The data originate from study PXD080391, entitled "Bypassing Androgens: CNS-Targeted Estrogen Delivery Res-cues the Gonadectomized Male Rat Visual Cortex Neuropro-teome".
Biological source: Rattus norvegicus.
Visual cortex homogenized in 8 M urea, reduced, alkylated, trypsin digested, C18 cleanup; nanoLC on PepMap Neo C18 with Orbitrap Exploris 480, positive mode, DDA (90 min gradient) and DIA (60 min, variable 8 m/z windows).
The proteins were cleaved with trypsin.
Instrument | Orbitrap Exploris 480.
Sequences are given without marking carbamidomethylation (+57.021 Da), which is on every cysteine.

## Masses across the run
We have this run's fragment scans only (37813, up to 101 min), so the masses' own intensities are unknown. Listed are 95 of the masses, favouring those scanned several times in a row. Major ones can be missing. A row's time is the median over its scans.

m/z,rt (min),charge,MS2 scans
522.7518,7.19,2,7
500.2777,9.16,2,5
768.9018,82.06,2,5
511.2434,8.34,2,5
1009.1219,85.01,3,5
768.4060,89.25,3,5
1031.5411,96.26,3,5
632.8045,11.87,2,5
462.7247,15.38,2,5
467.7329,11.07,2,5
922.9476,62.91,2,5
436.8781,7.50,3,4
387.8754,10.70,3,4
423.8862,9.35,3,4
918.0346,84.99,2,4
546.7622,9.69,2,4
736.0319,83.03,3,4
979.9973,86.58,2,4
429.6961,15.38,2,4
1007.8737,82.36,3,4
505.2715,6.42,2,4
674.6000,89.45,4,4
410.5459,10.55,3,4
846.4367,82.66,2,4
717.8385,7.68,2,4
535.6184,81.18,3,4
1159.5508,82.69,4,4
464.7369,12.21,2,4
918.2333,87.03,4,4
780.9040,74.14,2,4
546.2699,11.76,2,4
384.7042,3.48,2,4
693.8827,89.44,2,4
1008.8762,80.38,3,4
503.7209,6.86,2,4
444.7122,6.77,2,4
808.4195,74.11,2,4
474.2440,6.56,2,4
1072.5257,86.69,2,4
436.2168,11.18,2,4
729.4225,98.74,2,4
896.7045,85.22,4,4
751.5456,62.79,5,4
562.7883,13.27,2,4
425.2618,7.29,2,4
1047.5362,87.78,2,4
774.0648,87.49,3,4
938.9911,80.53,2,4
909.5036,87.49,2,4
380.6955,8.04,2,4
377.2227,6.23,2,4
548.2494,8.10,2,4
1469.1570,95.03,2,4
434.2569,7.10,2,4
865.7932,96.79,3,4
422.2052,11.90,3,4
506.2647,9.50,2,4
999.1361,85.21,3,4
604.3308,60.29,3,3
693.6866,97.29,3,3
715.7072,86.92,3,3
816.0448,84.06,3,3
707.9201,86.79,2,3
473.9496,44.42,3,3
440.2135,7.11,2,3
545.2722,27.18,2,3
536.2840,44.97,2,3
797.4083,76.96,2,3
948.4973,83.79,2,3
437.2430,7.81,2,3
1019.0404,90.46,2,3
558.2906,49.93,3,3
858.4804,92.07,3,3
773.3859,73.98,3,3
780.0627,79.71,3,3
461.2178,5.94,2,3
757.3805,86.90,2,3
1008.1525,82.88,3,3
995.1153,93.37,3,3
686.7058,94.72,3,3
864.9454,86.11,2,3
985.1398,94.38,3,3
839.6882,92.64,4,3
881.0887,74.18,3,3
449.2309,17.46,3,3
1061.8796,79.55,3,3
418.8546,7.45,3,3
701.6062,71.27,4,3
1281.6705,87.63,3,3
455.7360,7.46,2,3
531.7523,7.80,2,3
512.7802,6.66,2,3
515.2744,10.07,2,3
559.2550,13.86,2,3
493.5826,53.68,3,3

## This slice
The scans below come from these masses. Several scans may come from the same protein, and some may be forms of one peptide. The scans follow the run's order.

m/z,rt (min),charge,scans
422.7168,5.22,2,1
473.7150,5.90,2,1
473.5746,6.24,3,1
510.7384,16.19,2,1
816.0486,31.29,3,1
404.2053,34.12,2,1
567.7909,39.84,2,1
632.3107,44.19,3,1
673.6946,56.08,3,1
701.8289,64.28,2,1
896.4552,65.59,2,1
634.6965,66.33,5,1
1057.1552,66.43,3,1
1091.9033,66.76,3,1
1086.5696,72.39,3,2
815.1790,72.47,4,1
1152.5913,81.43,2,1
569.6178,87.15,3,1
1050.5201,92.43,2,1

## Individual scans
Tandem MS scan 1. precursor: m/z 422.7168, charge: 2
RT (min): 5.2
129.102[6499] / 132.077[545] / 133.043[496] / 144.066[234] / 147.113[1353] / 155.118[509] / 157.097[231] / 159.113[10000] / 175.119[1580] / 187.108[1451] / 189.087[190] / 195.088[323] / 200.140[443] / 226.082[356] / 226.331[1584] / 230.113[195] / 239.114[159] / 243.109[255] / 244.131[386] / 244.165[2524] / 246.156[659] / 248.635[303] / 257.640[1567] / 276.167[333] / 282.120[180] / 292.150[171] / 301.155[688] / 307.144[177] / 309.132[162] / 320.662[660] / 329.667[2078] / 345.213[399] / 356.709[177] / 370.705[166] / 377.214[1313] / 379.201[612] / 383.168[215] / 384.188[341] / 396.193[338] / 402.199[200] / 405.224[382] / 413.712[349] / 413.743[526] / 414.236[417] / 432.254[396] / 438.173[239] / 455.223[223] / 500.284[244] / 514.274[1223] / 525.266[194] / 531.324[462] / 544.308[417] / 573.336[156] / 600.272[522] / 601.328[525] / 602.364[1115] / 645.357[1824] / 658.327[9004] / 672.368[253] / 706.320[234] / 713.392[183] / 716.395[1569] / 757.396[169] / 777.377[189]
Interpretation: SVGSHTTR (99%)
Protein: CDC42 effector protein (Rho GTPase binding) 4 (Predicted), isoform CRA_a (Cdc42ep4, A0A8I5Y758)
Peak annotations: 175.119 = y1; 276.167 = y2; 377.214 = y3; 514.274 = y4; 257.640 = y4^2; 301.155 = y5^2; 658.327 = y6; 329.667 = y6^2; 757.396 = y7; 379.201 = y7^2; 187.108 = b2; 244.131 = b3; 248.635 = y4-H2O^2; 292.150 = y5-H2O^2; 320.662 = y6-H2O^2; 159.113 = a2; 413.712 = p-H2O^2; 129.102 = int(VG-CO); 157.097 = int(VG); 239.114 = int(HT); 282.120 = int(GSH); 383.168 = int(GSHT)
Another precursor seems to contribute: KATGAATPK [z=2] - 147.113 = y1; 200.140 = b2; 244.165 = y2; 345.213 = y3; 500.284 = b6; 544.308 = y6; 601.328 = b7; 645.357 = y7; 716.395 = y8

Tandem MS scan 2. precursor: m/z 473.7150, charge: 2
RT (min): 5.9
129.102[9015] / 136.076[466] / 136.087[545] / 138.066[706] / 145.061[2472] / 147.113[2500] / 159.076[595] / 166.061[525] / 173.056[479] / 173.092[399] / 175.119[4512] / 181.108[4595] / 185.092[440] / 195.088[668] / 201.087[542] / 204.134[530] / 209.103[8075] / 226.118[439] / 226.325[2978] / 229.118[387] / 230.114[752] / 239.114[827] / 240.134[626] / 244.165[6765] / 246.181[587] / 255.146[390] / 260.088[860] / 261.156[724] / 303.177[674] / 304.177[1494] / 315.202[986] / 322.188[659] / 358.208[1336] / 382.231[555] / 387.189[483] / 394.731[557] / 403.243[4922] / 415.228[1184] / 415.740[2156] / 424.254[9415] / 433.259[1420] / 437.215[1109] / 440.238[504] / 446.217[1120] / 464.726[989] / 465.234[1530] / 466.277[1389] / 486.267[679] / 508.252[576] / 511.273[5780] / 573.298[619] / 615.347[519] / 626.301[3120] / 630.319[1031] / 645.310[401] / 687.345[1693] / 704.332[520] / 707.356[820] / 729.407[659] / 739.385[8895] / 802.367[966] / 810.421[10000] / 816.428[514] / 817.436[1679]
Interpretation: SGDGGSAGPGGK (90%)
Protein: Protein CDV3 homolog (Cdv3, Q5XIM5)
Peak annotations: 147.113 = y1; 204.134 = y2; 261.156 = y3; 358.208 = y4; 415.228 = y5; 486.267 = y6; 573.298 = y7; 630.319 = y8; 687.345 = y9; 802.367 = y10; 145.061 = b2; 260.088 = b3; 129.102 = y1-H2O
Another precursor seems to contribute: HALDAHQR [z=2] - 175.119 = y1; 209.103 = b2; 303.177 = y2; 322.188 = b3; 437.215 = b4; 440.238 = y3; 508.252 = b5; 511.273 = y4; 626.301 = y5; 645.310 = b6; 739.385 = y6; 810.421 = y7

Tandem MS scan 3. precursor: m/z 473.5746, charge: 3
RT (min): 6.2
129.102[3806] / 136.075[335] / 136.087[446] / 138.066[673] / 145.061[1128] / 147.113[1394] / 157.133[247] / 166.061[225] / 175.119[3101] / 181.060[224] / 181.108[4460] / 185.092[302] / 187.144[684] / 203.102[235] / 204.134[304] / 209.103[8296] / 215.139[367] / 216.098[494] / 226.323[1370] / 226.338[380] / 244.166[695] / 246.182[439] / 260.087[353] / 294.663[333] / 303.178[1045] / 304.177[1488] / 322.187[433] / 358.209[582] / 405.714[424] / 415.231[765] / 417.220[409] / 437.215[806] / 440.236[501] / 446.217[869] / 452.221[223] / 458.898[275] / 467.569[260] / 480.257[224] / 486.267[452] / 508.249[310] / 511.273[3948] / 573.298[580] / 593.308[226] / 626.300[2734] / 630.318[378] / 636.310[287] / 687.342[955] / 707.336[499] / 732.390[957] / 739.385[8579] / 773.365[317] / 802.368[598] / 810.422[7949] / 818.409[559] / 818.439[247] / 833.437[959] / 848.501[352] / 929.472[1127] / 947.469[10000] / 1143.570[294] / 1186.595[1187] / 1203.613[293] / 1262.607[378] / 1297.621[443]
Interpretation: SQSVTRGDREQR (90%)
Protein: CDC42 effector protein (Rho GTPase binding) 4 (Predicted), isoform CRA_a (Cdc42ep4, A0A8I5Y758)
Peak annotations: 175.119 = y1; 303.178 = y2; 294.663 = y4^2; 1203.613 = y10; 216.098 = b2; 1186.595 = y10-NH3; 593.308 = y10-H2O^2; 467.569 = p-H2O^3
Another precursor seems to contribute: SGDGGSAGPGGK [z=2] - 145.061 = b2; 147.113 = y1; 204.134 = y2; 260.087 = b3; 358.209 = y4; 415.231 = y5; 486.267 = y6; 573.298 = y7; 630.318 = y8; 687.342 = y9; 802.368 = y10

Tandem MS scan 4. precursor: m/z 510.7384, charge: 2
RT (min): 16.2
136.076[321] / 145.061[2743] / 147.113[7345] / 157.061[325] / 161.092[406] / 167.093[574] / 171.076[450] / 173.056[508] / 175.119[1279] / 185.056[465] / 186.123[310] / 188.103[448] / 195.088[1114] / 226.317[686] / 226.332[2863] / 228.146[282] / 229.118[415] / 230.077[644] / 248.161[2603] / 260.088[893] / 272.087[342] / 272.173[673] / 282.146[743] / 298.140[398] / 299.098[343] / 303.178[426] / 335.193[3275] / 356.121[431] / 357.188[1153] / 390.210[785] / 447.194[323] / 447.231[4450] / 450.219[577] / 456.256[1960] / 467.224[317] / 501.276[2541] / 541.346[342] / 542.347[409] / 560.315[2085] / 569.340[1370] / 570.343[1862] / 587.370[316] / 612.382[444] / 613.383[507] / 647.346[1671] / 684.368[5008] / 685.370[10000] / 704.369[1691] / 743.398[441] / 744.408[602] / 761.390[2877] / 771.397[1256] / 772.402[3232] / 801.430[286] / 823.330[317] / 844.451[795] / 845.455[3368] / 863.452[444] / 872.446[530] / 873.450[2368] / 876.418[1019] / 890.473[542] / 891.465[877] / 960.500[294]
Interpretation: SGDGGSLGSGAR (99%)
Protein: Protein CDV3 homolog (Cdv3, Q5XIM5)
Peak annotations: 175.119 = y1; 303.178 = y3; 390.210 = y4; 447.231 = y5; 560.315 = y6; 647.346 = y7; 704.369 = y8; 761.390 = y9; 876.418 = y10; 467.224 = y11^2; 145.061 = b2; 260.088 = b3; 299.098 = b4-H2O; 356.121 = b5-H2O; 230.077 = int(GDG)
Another precursor seems to contribute: RAEVLDSTK [z=2] - 147.113 = y1; 228.146 = b2; 248.161 = y2; 335.193 = y3; 357.188 = b3; 450.219 = y4; 456.256 = b4; 569.340 = b5; 684.368 = b6; 771.397 = b7; 872.446 = b8

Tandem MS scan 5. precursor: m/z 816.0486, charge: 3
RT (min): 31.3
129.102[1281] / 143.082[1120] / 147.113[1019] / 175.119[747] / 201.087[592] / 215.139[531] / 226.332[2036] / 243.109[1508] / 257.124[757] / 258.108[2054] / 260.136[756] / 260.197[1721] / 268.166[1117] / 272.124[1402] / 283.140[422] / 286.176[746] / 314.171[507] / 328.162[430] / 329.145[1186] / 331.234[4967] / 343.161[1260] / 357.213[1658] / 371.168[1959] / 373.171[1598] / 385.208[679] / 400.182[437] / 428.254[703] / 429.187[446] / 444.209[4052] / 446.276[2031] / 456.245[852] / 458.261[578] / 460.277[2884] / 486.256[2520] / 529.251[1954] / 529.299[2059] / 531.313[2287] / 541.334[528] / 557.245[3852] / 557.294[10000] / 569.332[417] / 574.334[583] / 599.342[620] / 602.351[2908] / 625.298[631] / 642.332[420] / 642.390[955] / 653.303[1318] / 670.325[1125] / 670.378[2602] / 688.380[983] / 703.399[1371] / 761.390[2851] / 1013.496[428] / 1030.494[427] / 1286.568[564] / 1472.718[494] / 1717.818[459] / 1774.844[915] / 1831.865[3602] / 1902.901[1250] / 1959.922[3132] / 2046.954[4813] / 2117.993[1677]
Interpretation: AAN(+0.98)AASGAGGSSAAAGSRPGDGGSLGSGAR (90%)
Protein: Protein CDV3 homolog (Cdv3, Q5XIM5)
Peak annotations: 175.119 = y1; 761.390 = y9; 1030.494 = y12; 1472.718 = y17; 1717.818 = y20; 1774.844 = y21; 1831.865 = y22; 1902.901 = y23; 1959.922 = y24; 2046.954 = y25; 2117.993 = y26; 143.082 = b2; 258.108 = b3; 329.145 = b4; 400.182 = b5; 243.109 = int(GAGG)

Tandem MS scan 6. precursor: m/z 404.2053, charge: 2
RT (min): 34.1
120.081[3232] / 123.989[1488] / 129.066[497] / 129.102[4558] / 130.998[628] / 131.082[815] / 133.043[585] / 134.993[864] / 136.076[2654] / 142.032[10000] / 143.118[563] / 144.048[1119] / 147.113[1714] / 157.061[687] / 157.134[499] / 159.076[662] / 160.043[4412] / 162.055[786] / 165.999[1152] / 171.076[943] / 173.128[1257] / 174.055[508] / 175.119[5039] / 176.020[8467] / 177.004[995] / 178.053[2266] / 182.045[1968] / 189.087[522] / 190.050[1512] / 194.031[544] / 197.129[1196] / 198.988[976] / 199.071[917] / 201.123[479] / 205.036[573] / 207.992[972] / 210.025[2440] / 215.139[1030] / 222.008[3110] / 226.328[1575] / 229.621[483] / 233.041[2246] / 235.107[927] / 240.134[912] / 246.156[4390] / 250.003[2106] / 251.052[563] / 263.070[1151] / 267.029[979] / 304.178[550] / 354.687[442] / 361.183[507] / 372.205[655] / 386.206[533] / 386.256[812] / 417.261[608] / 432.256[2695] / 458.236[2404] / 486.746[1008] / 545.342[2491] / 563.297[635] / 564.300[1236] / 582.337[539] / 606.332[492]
Interpretation: DM(+15.99)LGSLR (90%)
Protein: CDC42 effector protein (Rho GTPase binding) 4 (Predicted), isoform CRA_a (Cdc42ep4, A0A8I5Y758)
Peak annotations: 175.119 = y1; 432.256 = y4; 545.342 = y5; 263.070 = b2; 199.071 = b2-CH4SO; 372.205 = p-CH4SO^2

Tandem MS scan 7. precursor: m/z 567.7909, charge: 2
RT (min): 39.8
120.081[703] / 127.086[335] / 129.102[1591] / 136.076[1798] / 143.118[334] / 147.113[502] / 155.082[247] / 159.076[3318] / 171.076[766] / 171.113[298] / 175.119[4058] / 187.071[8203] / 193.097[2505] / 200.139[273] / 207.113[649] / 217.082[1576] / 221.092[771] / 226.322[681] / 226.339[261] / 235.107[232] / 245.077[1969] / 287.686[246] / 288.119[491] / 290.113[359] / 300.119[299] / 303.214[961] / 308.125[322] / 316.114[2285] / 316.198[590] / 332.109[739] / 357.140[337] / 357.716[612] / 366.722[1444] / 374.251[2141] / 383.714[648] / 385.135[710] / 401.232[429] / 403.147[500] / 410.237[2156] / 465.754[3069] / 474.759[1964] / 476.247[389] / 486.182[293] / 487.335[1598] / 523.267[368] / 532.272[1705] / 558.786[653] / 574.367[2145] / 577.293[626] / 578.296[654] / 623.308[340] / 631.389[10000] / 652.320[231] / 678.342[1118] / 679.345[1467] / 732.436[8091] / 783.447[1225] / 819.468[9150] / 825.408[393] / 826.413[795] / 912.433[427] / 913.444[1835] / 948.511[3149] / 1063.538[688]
Interpretation: none found
Several fragments fit a peptide of similar m/z: GYSFTTTAER [z=2] - 175.119 = y1; 221.092 = b2; 308.125 = b3; 476.247 = y4; 577.293 = y5; 678.342 = y6; 825.408 = y7

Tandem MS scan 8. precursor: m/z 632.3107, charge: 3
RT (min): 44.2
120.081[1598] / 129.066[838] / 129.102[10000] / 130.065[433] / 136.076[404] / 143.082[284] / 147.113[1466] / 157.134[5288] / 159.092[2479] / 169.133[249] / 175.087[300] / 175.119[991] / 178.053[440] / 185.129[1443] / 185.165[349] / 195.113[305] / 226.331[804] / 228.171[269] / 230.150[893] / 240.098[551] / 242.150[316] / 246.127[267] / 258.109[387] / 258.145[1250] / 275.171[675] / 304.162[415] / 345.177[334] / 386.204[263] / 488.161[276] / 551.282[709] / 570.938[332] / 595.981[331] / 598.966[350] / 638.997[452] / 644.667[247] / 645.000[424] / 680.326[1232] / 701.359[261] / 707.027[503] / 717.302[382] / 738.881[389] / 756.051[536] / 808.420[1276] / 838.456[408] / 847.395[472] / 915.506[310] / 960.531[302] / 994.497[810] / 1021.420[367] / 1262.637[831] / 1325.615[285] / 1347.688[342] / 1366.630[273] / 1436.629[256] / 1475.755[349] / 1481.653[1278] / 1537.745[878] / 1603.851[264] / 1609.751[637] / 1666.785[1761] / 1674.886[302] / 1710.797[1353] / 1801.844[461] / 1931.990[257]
Interpretation: AITKDENEWKEFEQK (99%)
Protein: Protein CDV3 homolog (Cdv3, Q5XIM5)
Peak annotations: 147.113 = y1; 275.171 = y2; 551.282 = y4; 680.326 = y5; 808.420 = y6; 994.497 = y7; 1366.630 = y10; 1481.653 = y11; 1609.751 = y12; 1710.797 = y13; 570.938 = y13^3; 185.129 = b2; 129.102 = y1-H2O; 258.145 = y2-NH3; 386.204 = y3-H2O; 847.395 = y13-NH3^2; 157.134 = a2; 230.150 = int(TK); 240.098 = int(EQ-H2O); 258.109 = int(EQ); 345.177 = int(TKD); 488.161 = int(DENE); 120.081 = Imm-F; 159.092 = Imm-W

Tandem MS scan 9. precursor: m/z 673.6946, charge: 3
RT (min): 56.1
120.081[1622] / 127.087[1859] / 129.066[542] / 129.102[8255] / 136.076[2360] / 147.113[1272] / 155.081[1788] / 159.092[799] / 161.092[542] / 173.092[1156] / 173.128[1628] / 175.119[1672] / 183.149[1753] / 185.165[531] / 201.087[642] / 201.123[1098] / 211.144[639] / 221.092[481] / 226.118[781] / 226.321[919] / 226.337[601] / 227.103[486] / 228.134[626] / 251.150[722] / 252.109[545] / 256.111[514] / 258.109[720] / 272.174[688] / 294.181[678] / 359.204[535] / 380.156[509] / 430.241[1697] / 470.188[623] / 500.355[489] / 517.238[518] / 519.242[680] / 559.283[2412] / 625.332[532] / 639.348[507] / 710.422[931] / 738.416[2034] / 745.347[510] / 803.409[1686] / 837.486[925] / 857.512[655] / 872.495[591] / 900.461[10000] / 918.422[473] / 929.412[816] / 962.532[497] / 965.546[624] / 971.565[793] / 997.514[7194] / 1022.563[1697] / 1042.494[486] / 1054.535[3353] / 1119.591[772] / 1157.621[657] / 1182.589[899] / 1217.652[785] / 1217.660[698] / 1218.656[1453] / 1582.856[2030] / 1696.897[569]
Interpretation: VKEGPGGIVQGPPMLEASPR (99%)
Protein: CDC42 effector protein (Rho GTPase binding) 4 (Predicted), isoform CRA_a (Cdc42ep4, A0A8I5Y758)
Peak annotations: 175.119 = y1; 272.174 = y2; 359.204 = y3; 430.241 = y4; 559.283 = y5; 803.409 = y7; 900.461 = y8; 997.514 = y9; 1054.535 = y10; 1182.589 = y11; 625.332 = b7; 738.416 = b8; 837.486 = b9; 965.546 = b10; 1022.563 = b11; 211.144 = b2-NH3; 710.422 = a8; 127.087 = int(GP-CO); 155.081 = int(GP); 173.092 = int(EA-CO); 201.087 = int(EA); 228.134 = int(VQ)
Another precursor seems to contribute: SDKWIDIHNPATNEVVGRVPQSTK [z=4] - 147.113 = y1; 517.238 = b4; 745.347 = b6; 872.495 = y8; 971.565 = y9; 1582.856 = y15; 1696.897 = y16

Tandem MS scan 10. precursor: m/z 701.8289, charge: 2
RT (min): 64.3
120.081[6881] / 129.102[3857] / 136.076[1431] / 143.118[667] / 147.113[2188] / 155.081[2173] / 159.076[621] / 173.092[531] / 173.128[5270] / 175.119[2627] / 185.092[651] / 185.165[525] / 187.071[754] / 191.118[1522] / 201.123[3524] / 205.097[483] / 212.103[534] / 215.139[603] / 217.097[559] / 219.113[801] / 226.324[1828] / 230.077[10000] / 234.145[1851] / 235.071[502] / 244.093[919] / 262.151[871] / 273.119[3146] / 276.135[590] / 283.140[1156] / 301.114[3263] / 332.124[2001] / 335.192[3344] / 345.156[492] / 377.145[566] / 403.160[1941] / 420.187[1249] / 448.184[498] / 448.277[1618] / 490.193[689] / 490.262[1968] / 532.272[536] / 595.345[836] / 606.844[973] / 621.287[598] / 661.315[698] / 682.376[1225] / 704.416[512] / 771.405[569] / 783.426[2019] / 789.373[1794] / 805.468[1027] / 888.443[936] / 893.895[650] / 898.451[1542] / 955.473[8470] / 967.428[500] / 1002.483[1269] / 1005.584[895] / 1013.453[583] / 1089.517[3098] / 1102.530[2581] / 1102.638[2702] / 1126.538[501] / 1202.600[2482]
Interpretation: GGDAFGDTSFLTSK (99%)
Protein: CDC42 effector protein (Rho GTPase binding) 4 (Predicted), isoform CRA_a (Cdc42ep4, A0A8I5Y758)
Peak annotations: 147.113 = y1; 234.145 = y2; 335.192 = y3; 448.277 = y4; 595.345 = y5; 682.376 = y6; 783.426 = y7; 898.451 = y8; 955.473 = y9; 230.077 = b3; 301.114 = b4; 448.184 = b5; 129.102 = y1-H2O; 273.119 = a4; 420.187 = a5; 159.076 = int(DA-CO); 187.071 = int(DA); 191.118 = int(AF-CO); 205.097 = int(FG); 215.139 = int(LT); 219.113 = int(AF); 244.093 = int(GDA); 276.135 = int(AFG); 120.081 = Imm-F
Another precursor seems to contribute: TVLSNVQEELDR [z=2] - 175.119 = y1; 201.123 = b2; 532.272 = y4; 661.315 = y5; 789.373 = y6; 888.443 = y7; 1002.483 = y8; 1089.517 = y9; 1202.600 = y10

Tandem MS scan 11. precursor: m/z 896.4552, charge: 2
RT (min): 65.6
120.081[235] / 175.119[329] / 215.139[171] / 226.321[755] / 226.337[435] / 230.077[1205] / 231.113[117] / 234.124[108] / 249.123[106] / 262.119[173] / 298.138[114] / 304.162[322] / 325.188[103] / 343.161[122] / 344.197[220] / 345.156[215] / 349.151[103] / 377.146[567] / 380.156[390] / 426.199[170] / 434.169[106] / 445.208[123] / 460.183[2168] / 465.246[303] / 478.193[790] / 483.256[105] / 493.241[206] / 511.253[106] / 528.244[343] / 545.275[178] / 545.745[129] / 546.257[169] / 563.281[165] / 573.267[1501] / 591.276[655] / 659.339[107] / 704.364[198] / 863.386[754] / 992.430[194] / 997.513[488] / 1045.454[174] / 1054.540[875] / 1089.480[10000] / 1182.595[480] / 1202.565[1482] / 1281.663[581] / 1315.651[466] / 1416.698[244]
Relative to scan 9, this peptide measures about 227.17 Da lighter. Shared peaks include that scan's y1, y9, y10 and y11. Moved by the same mass: scan 9's b8 to 511.253 (b6 here).
Interpretation: EGPGGIVQGPPMLEASPR (90%)
Protein: CDC42 effector protein (Rho GTPase binding) 4 (Predicted), isoform CRA_a (Cdc42ep4, A0A8I5Y758)
Peak annotations: 175.119 = y1; 997.513 = y9; 1054.540 = y10; 1182.595 = y11; 1281.663 = y12; 511.253 = b6; 380.156 = b5-H2O; 493.241 = b6-H2O; 483.256 = a6

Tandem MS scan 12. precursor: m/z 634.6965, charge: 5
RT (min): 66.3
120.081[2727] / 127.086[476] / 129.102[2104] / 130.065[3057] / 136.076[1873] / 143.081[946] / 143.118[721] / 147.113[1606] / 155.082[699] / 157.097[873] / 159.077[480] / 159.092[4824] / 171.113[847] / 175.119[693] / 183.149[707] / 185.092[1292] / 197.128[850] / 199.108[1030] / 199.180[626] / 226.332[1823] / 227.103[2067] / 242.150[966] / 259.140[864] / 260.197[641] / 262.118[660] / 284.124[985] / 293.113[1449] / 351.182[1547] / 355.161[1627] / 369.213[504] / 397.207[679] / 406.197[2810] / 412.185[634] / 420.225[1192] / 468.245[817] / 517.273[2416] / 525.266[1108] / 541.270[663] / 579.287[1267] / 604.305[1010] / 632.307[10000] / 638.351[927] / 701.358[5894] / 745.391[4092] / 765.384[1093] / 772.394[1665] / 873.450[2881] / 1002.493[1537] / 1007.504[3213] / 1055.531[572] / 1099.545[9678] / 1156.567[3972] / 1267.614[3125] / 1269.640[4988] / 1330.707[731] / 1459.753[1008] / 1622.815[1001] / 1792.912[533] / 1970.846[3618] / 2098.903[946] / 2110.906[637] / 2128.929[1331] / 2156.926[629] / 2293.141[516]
Interpretation: ASWDHASMLPHHALEDDGWAAVAPSPSSAR (90%)
Protein: CDC42 effector protein (Rho GTPase binding) 4 (Predicted), isoform CRA_a (Cdc42ep4, A0A8I5Y758)
Peak annotations: 175.119 = y1; 420.225 = y4; 517.273 = y5; 259.140 = y5^2; 604.305 = y6; 701.358 = y7; 351.182 = y7^2; 772.394 = y8; 159.077 = b2; 1970.846 = b18; 2156.926 = b19; 2128.929 = a19; 242.150 = int(AAV); 159.092 = Imm-W

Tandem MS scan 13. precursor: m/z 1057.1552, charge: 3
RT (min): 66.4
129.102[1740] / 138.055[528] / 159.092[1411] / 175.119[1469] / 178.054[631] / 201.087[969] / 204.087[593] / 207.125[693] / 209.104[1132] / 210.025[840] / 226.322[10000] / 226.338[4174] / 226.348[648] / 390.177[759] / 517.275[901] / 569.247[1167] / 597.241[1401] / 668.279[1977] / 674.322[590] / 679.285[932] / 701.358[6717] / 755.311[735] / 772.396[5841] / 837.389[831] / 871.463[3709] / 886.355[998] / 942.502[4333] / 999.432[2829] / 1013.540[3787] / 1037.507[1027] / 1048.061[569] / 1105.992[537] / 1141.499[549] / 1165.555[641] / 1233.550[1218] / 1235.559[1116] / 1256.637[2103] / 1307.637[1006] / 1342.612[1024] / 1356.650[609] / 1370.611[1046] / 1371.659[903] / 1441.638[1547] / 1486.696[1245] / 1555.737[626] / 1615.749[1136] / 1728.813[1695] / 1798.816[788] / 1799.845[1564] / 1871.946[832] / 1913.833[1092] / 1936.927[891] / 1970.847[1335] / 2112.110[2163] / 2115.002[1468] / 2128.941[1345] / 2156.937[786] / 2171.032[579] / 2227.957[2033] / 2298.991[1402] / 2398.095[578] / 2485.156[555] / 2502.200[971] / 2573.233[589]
Same neutral mass as scan 12, in a different charge state and at about the same time. Recurring here: that scan's b18, b19, y1, y5, y7 and y8.
Interpretation: ASWDHASMLPHHALEDDGWAAVAPSPSSAR (99%)
Protein: CDC42 effector protein (Rho GTPase binding) 4 (Predicted), isoform CRA_a (Cdc42ep4, A0A8I5Y758)
Peak annotations: 175.119 = y1; 517.275 = y5; 701.358 = y7; 772.396 = y8; 871.463 = y9; 942.502 = y10; 1013.540 = y11; 1256.637 = y13; 1371.659 = y14; 1486.696 = y15; 1615.749 = y16; 1728.813 = y17; 1799.845 = y18; 1936.927 = y19; 1037.507 = y20^2; 2171.032 = y21; 2502.200 = y24; 2573.233 = y25; 597.241 = b5; 668.279 = b6; 755.311 = b7; 886.355 = b8; 999.432 = b9; 1233.550 = b11; 1370.611 = b12; 1441.638 = b13; 1798.816 = b16; 1913.833 = b17; 1970.847 = b18; 2156.937 = b19; 2227.957 = b20; 2298.991 = b21; 2398.095 = b22; 2485.156 = y24-NH3; 569.247 = a5; 1342.612 = a12; 2128.941 = a19; 209.104 = int(HA); 159.092 = Imm-W

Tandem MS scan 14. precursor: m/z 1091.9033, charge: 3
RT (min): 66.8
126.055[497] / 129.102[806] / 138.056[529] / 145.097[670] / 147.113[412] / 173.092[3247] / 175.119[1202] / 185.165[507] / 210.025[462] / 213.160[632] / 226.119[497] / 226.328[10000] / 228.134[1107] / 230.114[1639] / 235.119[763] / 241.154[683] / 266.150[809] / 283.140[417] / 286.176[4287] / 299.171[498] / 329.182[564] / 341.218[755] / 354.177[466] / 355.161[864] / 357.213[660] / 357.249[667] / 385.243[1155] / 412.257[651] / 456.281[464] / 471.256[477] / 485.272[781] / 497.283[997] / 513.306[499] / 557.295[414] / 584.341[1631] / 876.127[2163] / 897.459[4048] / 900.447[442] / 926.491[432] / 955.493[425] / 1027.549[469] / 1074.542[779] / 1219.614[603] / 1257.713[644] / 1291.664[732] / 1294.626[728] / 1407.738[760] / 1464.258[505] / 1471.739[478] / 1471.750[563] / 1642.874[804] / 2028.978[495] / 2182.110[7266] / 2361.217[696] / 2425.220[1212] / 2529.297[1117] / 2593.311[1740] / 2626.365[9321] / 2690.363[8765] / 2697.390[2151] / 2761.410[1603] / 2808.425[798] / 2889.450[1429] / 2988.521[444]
Interpretation: TALVQAPPAPVTVTETPEPAM(+15.99)PSGVYRPPGAR (90%)
Protein: Protein CDV3 homolog (Cdv3, Q5XIM5)
Peak annotations: 175.119 = y1; 497.283 = y5; 1471.750 = y14; 2028.978 = y19; 2425.220 = y23; 2593.311 = y25; 2690.363 = y26; 2761.410 = y27; 2889.450 = y28; 2988.521 = y29; 173.092 = b2; 286.176 = b3; 385.243 = b4; 513.306 = b5; 584.341 = b6; 2361.217 = y23-CH4SO; 2529.297 = y25-CH4SO; 2626.365 = y26-CH4SO; 2697.390 = y27-CH4SO; 145.097 = a2; 357.249 = a4; 226.119 = int(PGA); 266.150 = int(APP); 299.171 = int(VQA); 341.218 = int(LVQ); 412.257 = int(ALVQ)

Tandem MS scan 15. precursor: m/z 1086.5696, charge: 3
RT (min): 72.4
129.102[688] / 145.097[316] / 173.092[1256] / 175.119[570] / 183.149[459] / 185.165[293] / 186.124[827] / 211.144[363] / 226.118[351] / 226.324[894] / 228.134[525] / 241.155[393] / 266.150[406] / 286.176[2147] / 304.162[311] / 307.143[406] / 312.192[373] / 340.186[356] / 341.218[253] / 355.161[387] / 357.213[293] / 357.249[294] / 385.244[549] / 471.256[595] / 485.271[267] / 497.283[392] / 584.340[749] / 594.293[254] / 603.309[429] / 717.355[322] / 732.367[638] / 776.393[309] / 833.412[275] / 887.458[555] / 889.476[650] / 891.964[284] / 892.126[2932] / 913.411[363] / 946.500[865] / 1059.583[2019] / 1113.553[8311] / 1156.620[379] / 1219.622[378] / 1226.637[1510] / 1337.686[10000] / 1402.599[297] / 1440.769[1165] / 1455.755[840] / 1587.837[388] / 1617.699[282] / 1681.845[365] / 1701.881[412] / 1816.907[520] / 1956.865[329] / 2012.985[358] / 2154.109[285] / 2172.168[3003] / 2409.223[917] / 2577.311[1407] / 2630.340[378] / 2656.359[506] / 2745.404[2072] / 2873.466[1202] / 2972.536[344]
Against scan 14, this peptide measures about 16.00 Da lighter. The peaks in common include scan 14's b2, b3, b4, b6, y1 and y5. Moved by the same mass: that scan's y14 to 1455.755, y19 to 2012.985, y23 to 2409.223, y25 to 2577.311, y27 to 2745.404.
Interpretation: TALVQAPPAPVTVTETPEPAMPSGVYRPPGAR (90%)
Protein: Protein CDV3 homolog (Cdv3, Q5XIM5)
Peak annotations: 175.119 = y1; 497.283 = y5; 1156.620 = y11; 1455.755 = y14; 1681.845 = y16; 2012.985 = y19; 2409.223 = y23; 2577.311 = y25; 1337.686 = y26^2; 2745.404 = y27; 2873.466 = y28; 2972.536 = y29; 173.092 = b2; 286.176 = b3; 385.244 = b4; 584.340 = b6; 2656.359 = y26-H2O; 145.097 = a2; 357.249 = a4; 226.118 = int(PGA); 266.150 = int(APP); 341.218 = int(LVQ)
Another precursor seems to contribute: AVGKDNFTLIPEGINGIEER [z=2] - 228.134 = b3; 304.162 = y2; 471.256 = b5; 603.309 = y5; 717.355 = y6; 732.367 = b7; 833.412 = b8; 887.458 = y8; 946.500 = b9; 1059.583 = b10; 1113.553 = y10; 1226.637 = y11; 1440.769 = y13; 1587.837 = y14; 1701.881 = y15; 1816.907 = y16

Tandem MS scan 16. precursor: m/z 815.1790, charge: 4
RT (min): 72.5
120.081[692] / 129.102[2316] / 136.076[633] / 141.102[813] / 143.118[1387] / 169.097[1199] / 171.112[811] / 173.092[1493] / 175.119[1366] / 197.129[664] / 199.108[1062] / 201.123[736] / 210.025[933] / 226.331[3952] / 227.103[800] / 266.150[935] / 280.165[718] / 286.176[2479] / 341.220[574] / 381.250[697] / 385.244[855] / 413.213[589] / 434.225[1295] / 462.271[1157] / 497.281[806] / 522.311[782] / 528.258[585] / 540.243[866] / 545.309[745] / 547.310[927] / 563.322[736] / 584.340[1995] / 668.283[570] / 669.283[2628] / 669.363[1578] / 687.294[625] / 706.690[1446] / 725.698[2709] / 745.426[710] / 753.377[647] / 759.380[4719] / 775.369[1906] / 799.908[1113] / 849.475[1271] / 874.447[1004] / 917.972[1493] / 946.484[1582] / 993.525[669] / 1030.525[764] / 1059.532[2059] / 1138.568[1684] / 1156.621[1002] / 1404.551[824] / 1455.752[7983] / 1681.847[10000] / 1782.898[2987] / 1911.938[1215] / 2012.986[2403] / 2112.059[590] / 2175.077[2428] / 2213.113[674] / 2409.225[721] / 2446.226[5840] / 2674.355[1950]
The same neutral mass as scan 15, in a different charge state and at about the same time. Recurring here: scan 15's b6, y1, y5, y11, y14, y16, y19 and y23.
Interpretation: TALVQAPPAPVTVTETPEPAMPSGVYRPPGAR (90%)
Protein: Protein CDV3 homolog (Cdv3, Q5XIM5)
Peak annotations: 175.119 = y1; 497.281 = y5; 1156.621 = y11; 1455.752 = y14; 1681.847 = y16; 1782.898 = y17; 1911.938 = y18; 2012.986 = y19; 2112.059 = y20; 2213.113 = y21; 2409.225 = y23; 2674.355 = y26; 173.092 = b2; 286.176 = b3; 385.244 = b4; 584.340 = b6; 849.475 = b9; 266.150 = int(APP); 341.220 = int(LVQ); 462.271 = int(PPAPV); 563.322 = int(PPAPVT); 136.076 = Imm-Y

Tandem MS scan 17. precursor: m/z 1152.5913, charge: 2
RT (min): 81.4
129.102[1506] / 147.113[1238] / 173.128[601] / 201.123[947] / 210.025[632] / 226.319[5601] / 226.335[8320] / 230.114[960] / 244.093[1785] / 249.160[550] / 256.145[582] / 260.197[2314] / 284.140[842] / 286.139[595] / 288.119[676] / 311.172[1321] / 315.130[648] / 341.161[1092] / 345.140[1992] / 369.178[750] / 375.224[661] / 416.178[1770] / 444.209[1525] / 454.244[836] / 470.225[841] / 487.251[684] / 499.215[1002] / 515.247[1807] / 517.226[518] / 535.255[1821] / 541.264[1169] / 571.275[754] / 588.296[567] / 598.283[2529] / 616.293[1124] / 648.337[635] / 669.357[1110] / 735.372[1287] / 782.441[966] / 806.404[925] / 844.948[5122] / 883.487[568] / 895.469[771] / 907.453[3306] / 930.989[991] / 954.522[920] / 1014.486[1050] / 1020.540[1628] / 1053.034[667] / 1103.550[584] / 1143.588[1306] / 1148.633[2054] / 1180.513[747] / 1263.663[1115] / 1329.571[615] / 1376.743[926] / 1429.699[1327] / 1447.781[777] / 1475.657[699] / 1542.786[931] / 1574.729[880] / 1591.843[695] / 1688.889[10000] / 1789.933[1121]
Interpretation: VTQDATPGSALDKITASLCDLK (99%)
Protein: Hydroxymethylglutaryl-CoA synthase, cytoplasmic (Hmgcs1, P17425)
Peak annotations: 147.113 = y1; 260.197 = y2; 375.224 = y3; 535.255 = y4; 648.337 = y5; 735.372 = y6; 806.404 = y7; 907.453 = y8; 1020.540 = y9; 1148.633 = y10; 1263.663 = y11; 1376.743 = y12; 1447.781 = y13; 1591.843 = y15; 1688.889 = y16; 844.948 = y16^2; 1789.933 = y17; 895.469 = y17^2; 930.989 = y18^2; 201.123 = b2; 444.209 = b4; 515.247 = b5; 616.293 = b6; 129.102 = y1-H2O; 311.172 = b3-H2O; 598.283 = b6-H2O; 1014.486 = b20-NH3^2; 173.128 = a2; 487.251 = a5; 588.296 = a6; 1143.588 = p-H2O^2; 230.114 = int(TQ); 244.093 = int(QD); 288.119 = int(DAT); 315.130 = int(QDA); 345.140 = int(TQD); 416.178 = int(TQDA); 541.264 = int(PGSALD)

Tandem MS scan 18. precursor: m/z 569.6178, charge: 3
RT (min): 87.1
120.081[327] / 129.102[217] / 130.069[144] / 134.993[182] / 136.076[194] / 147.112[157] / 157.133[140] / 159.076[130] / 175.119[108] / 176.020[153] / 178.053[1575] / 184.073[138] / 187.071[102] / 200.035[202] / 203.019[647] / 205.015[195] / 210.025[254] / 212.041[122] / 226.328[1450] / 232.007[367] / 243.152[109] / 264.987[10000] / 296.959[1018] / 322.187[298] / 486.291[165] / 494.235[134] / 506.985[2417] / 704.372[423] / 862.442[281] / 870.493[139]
Interpretation: ADLTAEMISAPLGDFR (90%)
Protein: CDC42 effector protein (Rho GTPase binding) 4 (Predicted), isoform CRA_a (Cdc42ep4, A0A8I5Y758)
Peak annotations: 175.119 = y1; 322.187 = y2; 494.235 = y4; 704.372 = y6; 862.442 = y8; 187.071 = b2; 159.076 = a2; 120.081 = Imm-F

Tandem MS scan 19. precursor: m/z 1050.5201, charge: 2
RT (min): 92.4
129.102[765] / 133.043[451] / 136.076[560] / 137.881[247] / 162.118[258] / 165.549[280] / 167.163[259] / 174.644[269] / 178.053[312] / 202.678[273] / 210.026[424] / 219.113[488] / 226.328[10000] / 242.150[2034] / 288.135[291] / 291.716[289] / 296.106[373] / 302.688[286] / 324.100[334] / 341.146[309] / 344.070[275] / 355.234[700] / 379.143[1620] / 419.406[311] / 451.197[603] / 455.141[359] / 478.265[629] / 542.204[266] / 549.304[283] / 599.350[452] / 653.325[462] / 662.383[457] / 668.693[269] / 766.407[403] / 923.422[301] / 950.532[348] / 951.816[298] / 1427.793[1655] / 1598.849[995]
Interpretation: AFCYMPAGDAQLLLAPSFK (90%)
Protein: Leucine-rich repeat LGI family, member 3 (Lgi3, D3ZN61)
Peak annotations: 478.265 = y4; 549.304 = y5; 662.383 = y6; 1427.793 = y14; 219.113 = b2; 379.143 = b3; 542.204 = b4; 129.102 = y1-H2O; 341.146 = int(PAGD); 355.234 = int(QLL); 455.141 = int(CYM); 133.043 = Imm-C(cam); 136.076 = Imm-Y

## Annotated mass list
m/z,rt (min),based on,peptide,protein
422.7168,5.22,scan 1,SVGSHTTR,Cdc42ep4
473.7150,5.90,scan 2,SGDGGSAGPGGK,Cdv3
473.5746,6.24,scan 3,SQSVTRGDREQR,Cdc42ep4
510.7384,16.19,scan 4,SGDGGSLGSGAR,Cdv3
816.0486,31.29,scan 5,AAN(+0.98)AASGAGGSSAAAGSRPGDGGSLGSGAR,Cdv3
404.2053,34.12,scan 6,DM(+15.99)LGSLR,Cdc42ep4
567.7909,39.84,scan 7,unlabelled,-
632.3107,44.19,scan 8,AITKDENEWKEFEQK,Cdv3
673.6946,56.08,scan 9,VKEGPGGIVQGPPMLEASPR,Cdc42ep4
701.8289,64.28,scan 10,GGDAFGDTSFLTSK,Cdc42ep4
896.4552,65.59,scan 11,EGPGGIVQGPPMLEASPR,Cdc42ep4
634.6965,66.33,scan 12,ASWDHASMLPHHALEDDGWAAVAPSPSSAR,Cdc42ep4
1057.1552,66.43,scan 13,ASWDHASMLPHHALEDDGWAAVAPSPSSAR,Cdc42ep4
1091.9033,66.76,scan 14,TALVQAPPAPVTVTETPEPAM(+15.99)PSGVYRPPGAR,Cdv3
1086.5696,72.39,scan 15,TALVQAPPAPVTVTETPEPAMPSGVYRPPGAR,Cdv3
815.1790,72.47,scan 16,TALVQAPPAPVTVTETPEPAMPSGVYRPPGAR,Cdv3
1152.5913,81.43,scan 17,VTQDATPGSALDKITASLCDLK,Hmgcs1
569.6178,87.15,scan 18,ADLTAEMISAPLGDFR,Cdc42ep4
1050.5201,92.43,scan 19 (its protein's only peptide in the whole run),AFCYMPAGDAQLLLAPSFK,Lgi3 (rests on one peptide)

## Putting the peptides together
- Scans 1, 3, 6, 9, 10, 11, 12, 13 and 18: 8 peptides of CDC42 effector protein (Rho GTPase binding) 4 (Predicted), isoform CRA_a (Cdc42ep4, A0A8I5Y758). These scans cover residues 20-35, 43-56, 87-105, 236-255 and 262-299 of its 350 residues.
- Scans 2, 4, 5, 8, 14, 15 and 16: 5 peptides of Protein CDV3 homolog (Cdv3, Q5XIM5). These scans cover residues 28-57, 70-81, 90-116 and 167-198 of its 236 residues.